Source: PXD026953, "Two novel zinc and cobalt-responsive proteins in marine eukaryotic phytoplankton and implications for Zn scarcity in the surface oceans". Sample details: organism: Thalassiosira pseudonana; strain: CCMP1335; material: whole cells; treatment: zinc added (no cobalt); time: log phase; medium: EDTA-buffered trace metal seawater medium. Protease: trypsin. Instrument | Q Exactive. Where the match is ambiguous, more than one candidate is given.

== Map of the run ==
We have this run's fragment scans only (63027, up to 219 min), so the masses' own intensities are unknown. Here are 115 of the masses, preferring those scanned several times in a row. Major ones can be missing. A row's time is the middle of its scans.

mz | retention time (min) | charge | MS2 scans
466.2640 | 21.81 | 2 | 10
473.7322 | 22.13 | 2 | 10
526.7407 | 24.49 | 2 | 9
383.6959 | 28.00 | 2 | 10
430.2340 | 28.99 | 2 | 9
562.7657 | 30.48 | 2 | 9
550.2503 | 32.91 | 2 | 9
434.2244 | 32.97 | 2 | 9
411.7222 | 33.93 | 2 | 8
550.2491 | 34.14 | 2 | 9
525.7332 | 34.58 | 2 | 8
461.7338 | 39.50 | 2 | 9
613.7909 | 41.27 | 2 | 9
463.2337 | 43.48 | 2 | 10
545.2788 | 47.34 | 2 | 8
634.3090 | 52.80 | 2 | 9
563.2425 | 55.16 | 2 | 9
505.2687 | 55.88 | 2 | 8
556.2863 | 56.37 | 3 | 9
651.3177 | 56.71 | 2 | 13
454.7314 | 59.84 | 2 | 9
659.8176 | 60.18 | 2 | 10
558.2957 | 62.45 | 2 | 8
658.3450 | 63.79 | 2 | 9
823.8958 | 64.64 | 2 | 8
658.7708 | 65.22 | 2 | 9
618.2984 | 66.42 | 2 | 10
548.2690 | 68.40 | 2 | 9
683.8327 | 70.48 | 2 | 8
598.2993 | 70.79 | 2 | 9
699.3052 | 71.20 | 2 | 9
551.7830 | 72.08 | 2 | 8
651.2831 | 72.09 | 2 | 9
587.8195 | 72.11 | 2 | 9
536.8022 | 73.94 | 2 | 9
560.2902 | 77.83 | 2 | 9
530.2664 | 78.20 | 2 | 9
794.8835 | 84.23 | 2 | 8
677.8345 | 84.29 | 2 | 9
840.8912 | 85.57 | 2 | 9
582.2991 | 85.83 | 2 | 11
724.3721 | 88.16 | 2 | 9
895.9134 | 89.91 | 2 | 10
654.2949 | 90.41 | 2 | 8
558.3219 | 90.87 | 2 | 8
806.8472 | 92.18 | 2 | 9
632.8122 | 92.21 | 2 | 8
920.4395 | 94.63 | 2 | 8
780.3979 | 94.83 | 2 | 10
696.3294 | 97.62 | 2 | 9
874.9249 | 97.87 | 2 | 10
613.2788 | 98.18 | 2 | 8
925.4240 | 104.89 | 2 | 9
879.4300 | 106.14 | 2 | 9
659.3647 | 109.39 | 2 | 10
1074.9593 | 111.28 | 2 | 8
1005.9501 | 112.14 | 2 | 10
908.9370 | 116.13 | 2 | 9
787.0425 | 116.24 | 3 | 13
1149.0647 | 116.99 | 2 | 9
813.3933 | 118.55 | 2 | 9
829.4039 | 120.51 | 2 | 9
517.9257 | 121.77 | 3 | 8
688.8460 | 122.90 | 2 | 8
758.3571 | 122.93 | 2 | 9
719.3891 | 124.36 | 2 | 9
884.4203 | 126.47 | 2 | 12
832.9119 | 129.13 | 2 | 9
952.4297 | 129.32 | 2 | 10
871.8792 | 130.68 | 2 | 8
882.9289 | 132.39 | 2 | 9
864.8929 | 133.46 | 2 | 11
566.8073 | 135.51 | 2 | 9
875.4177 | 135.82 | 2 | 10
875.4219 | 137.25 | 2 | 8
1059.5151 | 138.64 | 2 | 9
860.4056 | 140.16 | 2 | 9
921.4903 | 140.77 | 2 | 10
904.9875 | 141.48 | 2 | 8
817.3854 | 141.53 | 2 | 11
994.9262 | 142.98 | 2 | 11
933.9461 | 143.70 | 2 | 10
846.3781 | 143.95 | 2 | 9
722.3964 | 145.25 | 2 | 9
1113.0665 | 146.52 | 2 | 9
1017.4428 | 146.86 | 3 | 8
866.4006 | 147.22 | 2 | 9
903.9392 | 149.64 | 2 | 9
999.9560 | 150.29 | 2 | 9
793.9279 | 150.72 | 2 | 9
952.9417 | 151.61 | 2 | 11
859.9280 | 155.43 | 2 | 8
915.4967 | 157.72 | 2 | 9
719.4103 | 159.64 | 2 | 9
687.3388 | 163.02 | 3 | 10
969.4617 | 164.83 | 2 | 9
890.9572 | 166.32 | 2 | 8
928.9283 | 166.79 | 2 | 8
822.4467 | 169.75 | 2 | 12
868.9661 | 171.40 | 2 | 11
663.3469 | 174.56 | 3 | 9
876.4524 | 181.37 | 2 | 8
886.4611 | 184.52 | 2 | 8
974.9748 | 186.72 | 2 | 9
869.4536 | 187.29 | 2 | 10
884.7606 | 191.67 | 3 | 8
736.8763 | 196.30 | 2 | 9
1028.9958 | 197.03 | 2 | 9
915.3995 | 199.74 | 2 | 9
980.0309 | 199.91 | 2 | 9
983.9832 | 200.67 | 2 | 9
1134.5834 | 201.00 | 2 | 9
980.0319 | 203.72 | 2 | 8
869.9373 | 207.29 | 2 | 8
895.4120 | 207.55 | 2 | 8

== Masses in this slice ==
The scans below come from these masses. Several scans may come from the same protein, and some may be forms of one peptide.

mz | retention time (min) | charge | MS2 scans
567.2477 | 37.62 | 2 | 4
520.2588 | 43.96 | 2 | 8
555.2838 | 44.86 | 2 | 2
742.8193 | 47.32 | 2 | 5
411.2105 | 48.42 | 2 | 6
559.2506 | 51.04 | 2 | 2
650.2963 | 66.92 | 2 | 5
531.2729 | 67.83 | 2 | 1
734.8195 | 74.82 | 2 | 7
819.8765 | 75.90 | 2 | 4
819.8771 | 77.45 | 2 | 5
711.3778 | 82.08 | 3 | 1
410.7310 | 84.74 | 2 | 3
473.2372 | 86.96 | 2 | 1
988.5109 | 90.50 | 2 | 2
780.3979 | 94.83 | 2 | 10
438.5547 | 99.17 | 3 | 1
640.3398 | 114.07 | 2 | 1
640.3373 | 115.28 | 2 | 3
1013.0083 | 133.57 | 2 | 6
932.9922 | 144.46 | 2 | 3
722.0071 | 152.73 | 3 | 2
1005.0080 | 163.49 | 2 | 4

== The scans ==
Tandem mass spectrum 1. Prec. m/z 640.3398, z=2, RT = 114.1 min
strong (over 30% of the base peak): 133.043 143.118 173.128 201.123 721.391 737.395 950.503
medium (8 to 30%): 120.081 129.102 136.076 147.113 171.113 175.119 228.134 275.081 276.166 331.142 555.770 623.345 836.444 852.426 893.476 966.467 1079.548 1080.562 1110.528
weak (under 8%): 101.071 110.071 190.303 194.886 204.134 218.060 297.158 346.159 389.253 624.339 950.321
Fragment assignments: 129.10 is y1-H2O, 136.08 is immonium Y, 147.11 is y1, 173.13 is a2, 201.12 is b2, 204.13 is y2, 624.34 is y6, 721.39 is y7, 852.43 is y8, 966.47 is y9, 1079.55 is y10
Proposed peptides:
1) TVLNMPYASVGK: 0.99
Another precursor seems to contribute: GLC[Carbamidomethyl]GGVNSFITR (2+, m/z 640.82): 171.11 is b2, 175.12 is y1, 276.17 is y2, 331.14 is b3, 389.25 is y3, 737.40 is y6, 950.50 is y9, 1110.53 is y10

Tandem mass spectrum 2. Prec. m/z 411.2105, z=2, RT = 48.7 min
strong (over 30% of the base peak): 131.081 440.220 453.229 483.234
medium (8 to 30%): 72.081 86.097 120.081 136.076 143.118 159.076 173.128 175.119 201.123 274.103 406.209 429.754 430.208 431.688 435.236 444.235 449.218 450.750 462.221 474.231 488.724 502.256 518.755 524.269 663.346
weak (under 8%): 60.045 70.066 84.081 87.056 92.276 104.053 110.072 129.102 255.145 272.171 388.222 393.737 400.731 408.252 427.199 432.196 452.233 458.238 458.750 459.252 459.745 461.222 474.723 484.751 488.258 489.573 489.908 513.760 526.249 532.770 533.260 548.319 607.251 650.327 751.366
Fragment assignments: 60.05 is a1, 70.07 is immonium P, 86.10 is immonium L/I, 131.08 is a2, 136.08 is immonium Y, 159.08 is b2, 175.12 is y1, 255.15 is y2-NH3, 272.17 is y2, 274.10 is b3, 435.24 is y3, 548.32 is y4, 663.35 is y5
Proposed peptides:
1) SADIYPR: 0.99

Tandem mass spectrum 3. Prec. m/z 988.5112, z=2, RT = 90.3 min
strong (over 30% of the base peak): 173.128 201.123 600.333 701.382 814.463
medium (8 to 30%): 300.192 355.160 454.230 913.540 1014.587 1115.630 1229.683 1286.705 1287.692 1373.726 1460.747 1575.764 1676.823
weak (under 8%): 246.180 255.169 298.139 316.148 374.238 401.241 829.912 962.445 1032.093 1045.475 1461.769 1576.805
Fragment assignments: 173.13 is a2, 201.12 is b2, 246.18 is y2, 298.14 is int(VTD-H2O), 300.19 is b3, 316.15 is int(VTD), 355.16 is int(PEQ), 374.24 is y3, 401.24 is b4, 454.23 is int(PEQV), 600.33 is y5, 701.38 is y6, 814.46 is y7, 829.91 is y16-H2O++, 913.54 is y8, 962.45 is b10, 1014.59 is y9, 1045.48 is b11-H2O, 1115.63 is y10, 1229.68 is y11, 1286.71 is y12, 1373.73 is y13, 1460.75 is y14, 1575.76 is y15, 1676.82 is y16
Proposed peptides:
1) TVVTDSSGNTTVLTPEQVK: 0.99

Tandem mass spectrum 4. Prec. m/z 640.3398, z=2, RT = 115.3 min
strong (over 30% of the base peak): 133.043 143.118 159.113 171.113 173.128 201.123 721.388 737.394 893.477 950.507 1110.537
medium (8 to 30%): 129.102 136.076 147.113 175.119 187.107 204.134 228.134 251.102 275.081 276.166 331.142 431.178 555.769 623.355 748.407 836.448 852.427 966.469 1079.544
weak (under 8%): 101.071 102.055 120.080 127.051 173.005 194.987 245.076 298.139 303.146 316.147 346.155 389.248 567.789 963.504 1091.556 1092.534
The same precursor as scan 1. Recurring here: scan 1's b2, y1, y2, y7, y8, y9 and y10.
Fragment assignments: 129.10 is y1-H2O, 136.08 is immonium Y, 147.11 is y1, 173.13 is a2, 187.11 is y2-NH3, 201.12 is b2, 204.13 is y2, 721.39 is y7, 852.43 is y8, 966.47 is y9, 1079.54 is y10
Proposed peptides:
1) TVLNMPYASVGK: 0.99
Another precursor seems to contribute: GLC[Carbamidomethyl]GGVNSFITR (2+, m/z 640.82): 171.11 is b2, 175.12 is y1, 276.17 is y2, 331.14 is b3, 389.25 is y3, 623.36 is y5, 737.39 is y6, 893.48 is y8, 950.51 is y9, 1110.54 is y10

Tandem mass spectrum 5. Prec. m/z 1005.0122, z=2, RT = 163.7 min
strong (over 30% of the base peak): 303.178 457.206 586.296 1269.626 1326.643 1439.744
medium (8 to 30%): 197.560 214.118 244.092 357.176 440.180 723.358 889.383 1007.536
Fragment assignments: 214.12 is b2, 244.09 is int(NE), 303.18 is y2, 357.18 is int(NEI), 440.18 is b4-NH3, 457.21 is b4, 586.30 is y5, 723.36 is b7-NH3, 889.38 is y8, 1269.63 is y12, 1326.64 is y13, 1439.74 is y14
Proposed peptides:
1) NVNEILGPAVIGMDPADQR: 0.99

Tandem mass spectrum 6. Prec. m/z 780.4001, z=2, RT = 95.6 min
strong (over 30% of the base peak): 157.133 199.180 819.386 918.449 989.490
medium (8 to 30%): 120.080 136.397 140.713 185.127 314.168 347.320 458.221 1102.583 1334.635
Fragment assignments: 157.13 is a2, 185.13 is b2, 314.17 is b3, 458.22 is b5, 819.39 is y8, 918.45 is y9, 989.49 is y10, 1102.58 is y11
Proposed peptides:
1) ALESGLAVDSGNADLK: 0.90

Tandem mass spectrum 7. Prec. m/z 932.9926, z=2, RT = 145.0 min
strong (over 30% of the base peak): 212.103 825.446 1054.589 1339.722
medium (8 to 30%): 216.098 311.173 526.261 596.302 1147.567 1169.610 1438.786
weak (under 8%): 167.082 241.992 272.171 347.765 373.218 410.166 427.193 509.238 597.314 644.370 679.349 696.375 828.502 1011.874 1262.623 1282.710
Fragment assignments: 212.10 is int(NP), 216.10 is b2, 272.17 is y2, 311.17 is int(PNV), 373.22 is y3, 410.17 is b4-NH3, 427.19 is b4, 509.24 is b5-NH3, 526.26 is b5, 596.30 is int(PNVGLD), 644.37 is y6, 679.35 is b7-NH3, 696.38 is b7, 825.45 is y16++, 828.50 is y8, 1054.59 is y10, 1169.61 is y11, 1282.71 is y12, 1339.72 is y13, 1438.79 is y14
Proposed peptides:
1) TNPNVGLDPEALSLATPR: 0.99

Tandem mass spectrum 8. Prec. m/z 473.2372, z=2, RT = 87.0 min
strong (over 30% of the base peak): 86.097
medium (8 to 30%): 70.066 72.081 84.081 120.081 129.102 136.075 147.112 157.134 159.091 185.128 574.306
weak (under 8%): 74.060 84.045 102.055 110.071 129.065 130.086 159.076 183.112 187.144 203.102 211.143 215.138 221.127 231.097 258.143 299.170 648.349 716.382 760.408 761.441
Fragment assignments: no assignments
Proposed peptides: unassigned

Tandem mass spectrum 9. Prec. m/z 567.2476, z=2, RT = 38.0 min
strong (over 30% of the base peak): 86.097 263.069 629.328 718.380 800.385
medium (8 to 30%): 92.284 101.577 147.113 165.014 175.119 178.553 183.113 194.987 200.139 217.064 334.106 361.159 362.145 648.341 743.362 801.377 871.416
Fragment assignments: 86.10 is immonium L/I, 175.12 is y1, 263.07 is b2, 334.11 is b3, 629.33 is y5, 743.36 is y6, 800.39 is y7, 871.42 is y8
Proposed peptides:
1) M[Oxidation]DAGNPDIER: 0.99

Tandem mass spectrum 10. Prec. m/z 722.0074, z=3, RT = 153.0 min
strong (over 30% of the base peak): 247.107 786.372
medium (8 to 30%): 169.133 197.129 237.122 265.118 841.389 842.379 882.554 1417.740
Fragment assignments: 169.13 is int(PV-CO), 197.13 is int(PV), 237.12 is a2, 247.11 is b2-H2O, 265.12 is b2, 786.37 is y15++, 841.39 is y9
Proposed peptides:
1) YTMPVPC[Carbamidomethyl]FNVINGGSHAGNK isolated at M+1: 0.60
2) other: 0.40

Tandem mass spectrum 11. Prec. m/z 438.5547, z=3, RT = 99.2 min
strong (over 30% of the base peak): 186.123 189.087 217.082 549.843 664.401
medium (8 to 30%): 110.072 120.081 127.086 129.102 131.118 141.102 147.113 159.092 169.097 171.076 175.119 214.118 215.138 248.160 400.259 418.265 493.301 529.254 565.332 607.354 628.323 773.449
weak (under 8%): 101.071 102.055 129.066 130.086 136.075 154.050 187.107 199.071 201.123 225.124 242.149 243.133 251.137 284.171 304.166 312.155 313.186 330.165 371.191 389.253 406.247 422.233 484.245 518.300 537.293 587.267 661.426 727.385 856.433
Fragment assignments: 101.07 is immonium Q, 102.06 is immonium E, 110.07 is immonium H, 129.10 is y1-H2O, 130.09 is y1-NH3, 147.11 is y1, 189.09 is a2, 199.07 is b2-H2O, 214.12 is int(VGG), 217.08 is b2, 284.17 is y2, 312.16 is b3-H2O, 313.19 is int(VVGG), 330.17 is b3, 371.19 is int(ELQ), 529.25 is y5, 587.27 is b5, 628.32 is y6, 727.39 is y7, 856.43 is y8
Proposed peptides:
1) SELQEVVGGMHK: 0.99

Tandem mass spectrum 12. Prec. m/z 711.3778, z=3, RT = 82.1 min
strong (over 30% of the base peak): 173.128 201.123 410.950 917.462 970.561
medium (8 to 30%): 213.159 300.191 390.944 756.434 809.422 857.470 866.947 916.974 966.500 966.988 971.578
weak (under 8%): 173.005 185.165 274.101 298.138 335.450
Compared with scan 3, the neutral mass is about 156.10 Da heavier. Shared peaks include that scan's b2 and b3. Moved by the same mass: that scan's y5 to 756.43 (y6 here), y6 to 857.47 (y7 here), y7 to 970.56 (y8 here).
Fragment assignments: 173.13 is a2, 185.17 is int(VL-CO), 201.12 is b2, 213.16 is int(VL), 300.19 is b3, 756.43 is y6, 857.47 is y7, 916.97 is y17++, 966.50 is y18++, 970.56 is y8
Proposed peptides:
1) TVVTDSSGNTTVLTPEQVKR: 0.90

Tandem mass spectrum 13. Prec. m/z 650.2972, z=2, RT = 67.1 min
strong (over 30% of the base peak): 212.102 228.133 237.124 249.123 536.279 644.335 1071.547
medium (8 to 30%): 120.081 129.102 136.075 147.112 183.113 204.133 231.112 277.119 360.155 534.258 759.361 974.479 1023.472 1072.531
Fragment assignments: 120.08 is immonium F, 129.10 is y1-H2O, 136.08 is immonium Y, 147.11 is y1, 204.13 is y2, 249.12 is a2, 277.12 is b2, 360.16 is b3-H2O, 644.34 is y6, 759.36 is y7, 1023.47 is y9
Proposed peptides:
1) EFTYDPSQQGK: 0.99

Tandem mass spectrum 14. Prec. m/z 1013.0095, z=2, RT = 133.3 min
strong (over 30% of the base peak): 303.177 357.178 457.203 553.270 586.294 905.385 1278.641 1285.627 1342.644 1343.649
Compared with scan 5, this peptide measures about 15.99 Da heavier. The peaks in common include that scan's b4, y2 and y5. Shifted by that mass: scan 5's y8 to 905.39, y12 to 1285.63, y13 to 1342.64.
Fragment assignments: 303.18 is y2, 357.18 is int(NEI), 457.20 is b4, 553.27 is b5-NH3, 586.29 is y5, 905.39 is y8, 1278.64 is y13-CH4SO, 1285.63 is y12, 1342.64 is y13
Proposed peptides:
1) NVNEILGPAVIGM[Oxidation]DPADQR: 0.90

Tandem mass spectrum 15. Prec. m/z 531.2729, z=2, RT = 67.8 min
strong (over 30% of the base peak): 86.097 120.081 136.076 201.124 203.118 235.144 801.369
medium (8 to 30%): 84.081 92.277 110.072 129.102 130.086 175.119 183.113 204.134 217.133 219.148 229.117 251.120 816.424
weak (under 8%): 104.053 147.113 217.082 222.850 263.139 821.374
Fragment assignments: no assignments
Proposed peptides: no confident match

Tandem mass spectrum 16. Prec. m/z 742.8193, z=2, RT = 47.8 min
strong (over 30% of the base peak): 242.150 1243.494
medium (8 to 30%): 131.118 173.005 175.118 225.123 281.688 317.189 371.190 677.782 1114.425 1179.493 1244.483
Fragment assignments: 175.12 is y1, 225.12 is b2-NH3, 242.15 is b2, 317.19 is y3, 371.19 is b3, 1114.43 is y9, 1179.49 is y10-CH4SO, 1243.49 is y10
Proposed peptides:
1) IQEYDQM[Oxidation]EDAAR: 0.85
2) other: 0.15

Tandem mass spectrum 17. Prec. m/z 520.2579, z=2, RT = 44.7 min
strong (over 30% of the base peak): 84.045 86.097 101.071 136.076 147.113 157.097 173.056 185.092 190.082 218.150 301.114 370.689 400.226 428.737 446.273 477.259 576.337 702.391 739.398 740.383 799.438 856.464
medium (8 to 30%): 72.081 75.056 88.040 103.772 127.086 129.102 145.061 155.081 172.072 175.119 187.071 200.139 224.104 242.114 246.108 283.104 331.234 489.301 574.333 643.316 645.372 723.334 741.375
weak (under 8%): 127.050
Fragment assignments: 84.05 is immonium Q-NH3, 86.10 is immonium L/I, 88.04 is a1, 101.07 is immonium Q, 129.10 is y1-H2O, 136.08 is immonium Y, 145.06 is a2, 147.11 is y1, 173.06 is b2, 200.14 is y2-H2O, 218.15 is y2, 246.11 is int(SSA), 283.10 is b3-H2O, 301.11 is b3, 331.23 is y3, 489.30 is y5, 576.34 is y6, 739.40 is y7
Proposed peptides:
1) DGQYSSAIAK: 0.99
Another precursor seems to contribute: SPGPGAQSALR (2+, m/z 520.78): 175.12 is y1, 185.09 is b2, 242.11 is b3, 446.27 is y4, 574.33 is y5, 702.39 is y7, 799.44 is y8, 856.46 is y9

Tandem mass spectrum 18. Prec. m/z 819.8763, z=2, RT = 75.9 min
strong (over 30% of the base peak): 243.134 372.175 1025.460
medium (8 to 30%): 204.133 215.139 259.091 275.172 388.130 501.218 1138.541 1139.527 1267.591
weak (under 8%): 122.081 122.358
Fragment assignments: 204.13 is y2, 215.14 is a2, 243.13 is b2, 259.09 is int(EE), 275.17 is y3, 372.18 is b3, 501.22 is b4, 1025.46 is y10, 1138.54 is y11, 1267.59 is y12
Proposed peptides:
1) IEEELGAENTDYAGK: 0.90

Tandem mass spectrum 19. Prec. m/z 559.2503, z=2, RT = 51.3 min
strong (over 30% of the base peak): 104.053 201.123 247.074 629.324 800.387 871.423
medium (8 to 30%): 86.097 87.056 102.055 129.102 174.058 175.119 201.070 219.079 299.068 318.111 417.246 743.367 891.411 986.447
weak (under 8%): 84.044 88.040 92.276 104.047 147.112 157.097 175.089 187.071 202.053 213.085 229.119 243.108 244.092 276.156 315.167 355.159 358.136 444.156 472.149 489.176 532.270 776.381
Against scan 9, this peptide measures about 15.99 Da lighter. The peaks in common include scan 9's y1, y5, y6, y7 and y8. Shifted by that mass: scan 9's b2 to 247.07, b3 to 318.11.
Fragment assignments: 84.04 is immonium E-H2O, 86.10 is immonium L/I, 87.06 is immonium N, 88.04 is immonium D, 102.06 is immonium E, 104.05 is immonium M, 175.12 is y1, 187.07 is int(DA), 201.12 is int(DI-CO), 213.09 is int(PD), 219.08 is a2, 229.12 is int(DI), 243.11 is int(AGN), 244.09 is int(DAG), 247.07 is b2, 315.17 is y5++, 318.11 is b3, 358.14 is int(DAGN), 417.25 is y3, 472.15 is b5-NH3, 489.18 is b5, 532.27 is y4, 629.32 is y5, 743.37 is y6, 800.39 is y7, 871.42 is y8, 986.45 is y9
Proposed peptides:
1) MDAGNPDIER: 0.99

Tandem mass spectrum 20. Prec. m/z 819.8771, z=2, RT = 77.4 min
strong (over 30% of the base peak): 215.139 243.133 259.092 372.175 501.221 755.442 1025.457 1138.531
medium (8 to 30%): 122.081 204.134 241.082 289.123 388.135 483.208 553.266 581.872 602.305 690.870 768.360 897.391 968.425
The same precursor as scan 18, but 2 min later. The peaks in common include scan 18's b2, b3, b4, y2, y10 and y11.
Fragment assignments: 204.13 is y2, 215.14 is a2, 241.08 is int(EE-H2O), 243.13 is b2, 259.09 is int(EE), 372.18 is b3, 388.14 is int(EEE), 483.21 is b4-H2O, 501.22 is b4, 553.27 is y5, 768.36 is y7, 897.39 is y8, 968.43 is y9, 1025.46 is y10, 1138.53 is y11
Proposed peptides:
1) IEEELGAENTDYAGK: 0.99

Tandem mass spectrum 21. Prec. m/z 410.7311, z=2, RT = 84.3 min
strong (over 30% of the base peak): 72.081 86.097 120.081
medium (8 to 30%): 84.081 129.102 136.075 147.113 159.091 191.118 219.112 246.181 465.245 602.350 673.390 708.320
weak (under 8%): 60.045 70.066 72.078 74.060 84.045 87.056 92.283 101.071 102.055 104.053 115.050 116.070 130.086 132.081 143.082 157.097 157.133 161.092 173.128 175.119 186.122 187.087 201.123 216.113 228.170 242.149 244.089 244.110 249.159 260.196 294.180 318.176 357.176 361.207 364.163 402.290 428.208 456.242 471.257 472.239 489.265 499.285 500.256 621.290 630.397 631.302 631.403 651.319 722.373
Fragment assignments: 72.08 is immonium V, 84.05 is immonium Q-NH3, 84.08 is immonium K-NH3, 86.10 is immonium L/I, 101.07 is immonium Q, 120.08 is immonium F, 129.10 is y1-H2O, 130.09 is y1-NH3, 147.11 is y1, 191.12 is a2, 219.11 is b2, 228.17 is y2-H2O, 242.15 is int(LQ), 246.18 is y2, 357.18 is int(LQD), 361.21 is y3, 456.24 is int(LQDV), 471.26 is y4-H2O, 472.24 is y4-NH3, 489.27 is y4, 602.35 is y5, 673.39 is y6
Proposed peptides:
1) FALQDVK: 0.99

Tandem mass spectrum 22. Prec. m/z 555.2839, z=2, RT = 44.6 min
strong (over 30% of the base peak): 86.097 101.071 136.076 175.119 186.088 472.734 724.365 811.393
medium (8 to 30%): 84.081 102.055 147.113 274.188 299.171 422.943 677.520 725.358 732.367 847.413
Fragment assignments: 84.08 is immonium K-NH3, 86.10 is immonium L/I, 102.06 is immonium E, 147.11 is y1, 186.09 is b2, 299.17 is b3, 724.37 is y6, 811.39 is y7
Proposed peptides:
1) ANLSPDEVHK: 0.90

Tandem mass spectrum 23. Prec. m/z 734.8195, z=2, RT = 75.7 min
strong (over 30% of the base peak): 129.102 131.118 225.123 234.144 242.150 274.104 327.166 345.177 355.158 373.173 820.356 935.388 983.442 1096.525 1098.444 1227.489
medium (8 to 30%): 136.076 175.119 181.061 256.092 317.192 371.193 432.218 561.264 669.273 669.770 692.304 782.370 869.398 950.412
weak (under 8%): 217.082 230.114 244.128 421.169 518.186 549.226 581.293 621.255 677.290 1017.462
Relative to scan 16, the neutral mass is about 16.00 Da lighter. Shared peaks include scan 16's b2, b3, y1 and y3. Shifted by that mass: that scan's y9 to 1098.44, y10 to 1227.49.
Fragment assignments: 136.08 is immonium Y, 175.12 is y1, 225.12 is b2-NH3, 242.15 is b2, 317.19 is y3, 371.19 is b3, 421.17 is int(QEY), 432.22 is y4, 561.26 is y5, 669.27 is y11-H2O++, 669.77 is y11-NH3++, 692.30 is y6, 820.36 is y7, 935.39 is y8, 1098.44 is y9, 1227.49 is y10
Proposed peptides:
1) IQEYDQMEDAAR: 0.99
Another precursor seems to contribute: ESGVINSSNFAESK (2+, m/z 734.85): 217.08 is b2, 234.14 is y2, 274.10 is b3, 373.17 is b4, 581.29 is y5, 782.37 is y7, 869.40 is y8, 983.44 is y9, 1096.53 is y10

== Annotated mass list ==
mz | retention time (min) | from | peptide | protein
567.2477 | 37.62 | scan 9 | M[Oxidation]DAGNPDIER | Uncharacterized protein (B8CGE1)
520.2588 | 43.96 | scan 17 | DGQYSSAIAK | Uncharacterized protein (B8CGE1)
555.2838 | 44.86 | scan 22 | ANLSPDEVHK | Uncharacterized protein (B8CGE1)
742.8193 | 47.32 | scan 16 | IQEYDQM[Oxidation]EDAAR | Uncharacterized protein (B8CGE1)
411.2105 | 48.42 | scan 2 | SADIYPR | psbV
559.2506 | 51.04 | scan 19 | MDAGNPDIER | Uncharacterized protein (B8CGE1)
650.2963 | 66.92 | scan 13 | EFTYDPSQQGK | V-type proton ATPase subunit C (B5YNY5)
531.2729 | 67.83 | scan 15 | no label | -
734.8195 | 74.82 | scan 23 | IQEYDQMEDAAR | Uncharacterized protein (B8CGE1)
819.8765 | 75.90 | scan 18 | IEEELGAENTDYAGK | ENO2
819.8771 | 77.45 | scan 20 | IEEELGAENTDYAGK | ENO2
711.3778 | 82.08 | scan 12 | TVVTDSSGNTTVLTPEQVKR | psbV
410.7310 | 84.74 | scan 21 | FALQDVK | Uncharacterized protein (B8CGE1)
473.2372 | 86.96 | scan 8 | no label | -
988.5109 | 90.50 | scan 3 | TVVTDSSGNTTVLTPEQVK | psbV
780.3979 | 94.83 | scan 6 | ALESGLAVDSGNADLK | Uncharacterized protein (B8CGE1)
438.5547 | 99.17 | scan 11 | SELQEVVGGMHK | RS24
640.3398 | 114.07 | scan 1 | TVLNMPYASVGK | Uncharacterized protein (B8CGE1)
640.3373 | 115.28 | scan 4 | TVLNMPYASVGK | Uncharacterized protein (B8CGE1)
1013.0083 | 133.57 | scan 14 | NVNEILGPAVIGM[Oxidation]DPADQR | ENO2
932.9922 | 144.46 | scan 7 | TNPNVGLDPEALSLATPR | psbV
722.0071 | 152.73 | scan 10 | YTMPVPC[Carbamidomethyl]FNVINGGSHAGNK isolated at M+1 (uncertain) | ENO2, if the peptide is right
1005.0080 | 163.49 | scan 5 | NVNEILGPAVIGMDPADQR | ENO2

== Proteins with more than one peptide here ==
- Scans 1, 4, 6, 9, 16, 17, 19, 21, 22 and 23: 7 peptides of Uncharacterized protein (THAPSDRAFT_25861, B8CGE1, Thalassiosira pseudonana). These scans cover residues 20-29, 54-65, 97-112, 156-165, 183-192 and 282-300 of its 325 residues.
- Scans 2, 3, 7 and 12: 4 peptides of Photosystem II extrinsic protein V (psbV, A0T0N2, Thalassiosira pseudonana). These scans cover residues 35-54, 74-91 and 123-129 of its 163 residues.
- Scans 5, 14, 18 and 20: 2 peptides of phosphopyruvate hydratase (ENO2, B8C355, Thalassiosira pseudonana). These scans cover residues 68-86 and 413-427 of its 436 residues. Scan 10 may belong here too.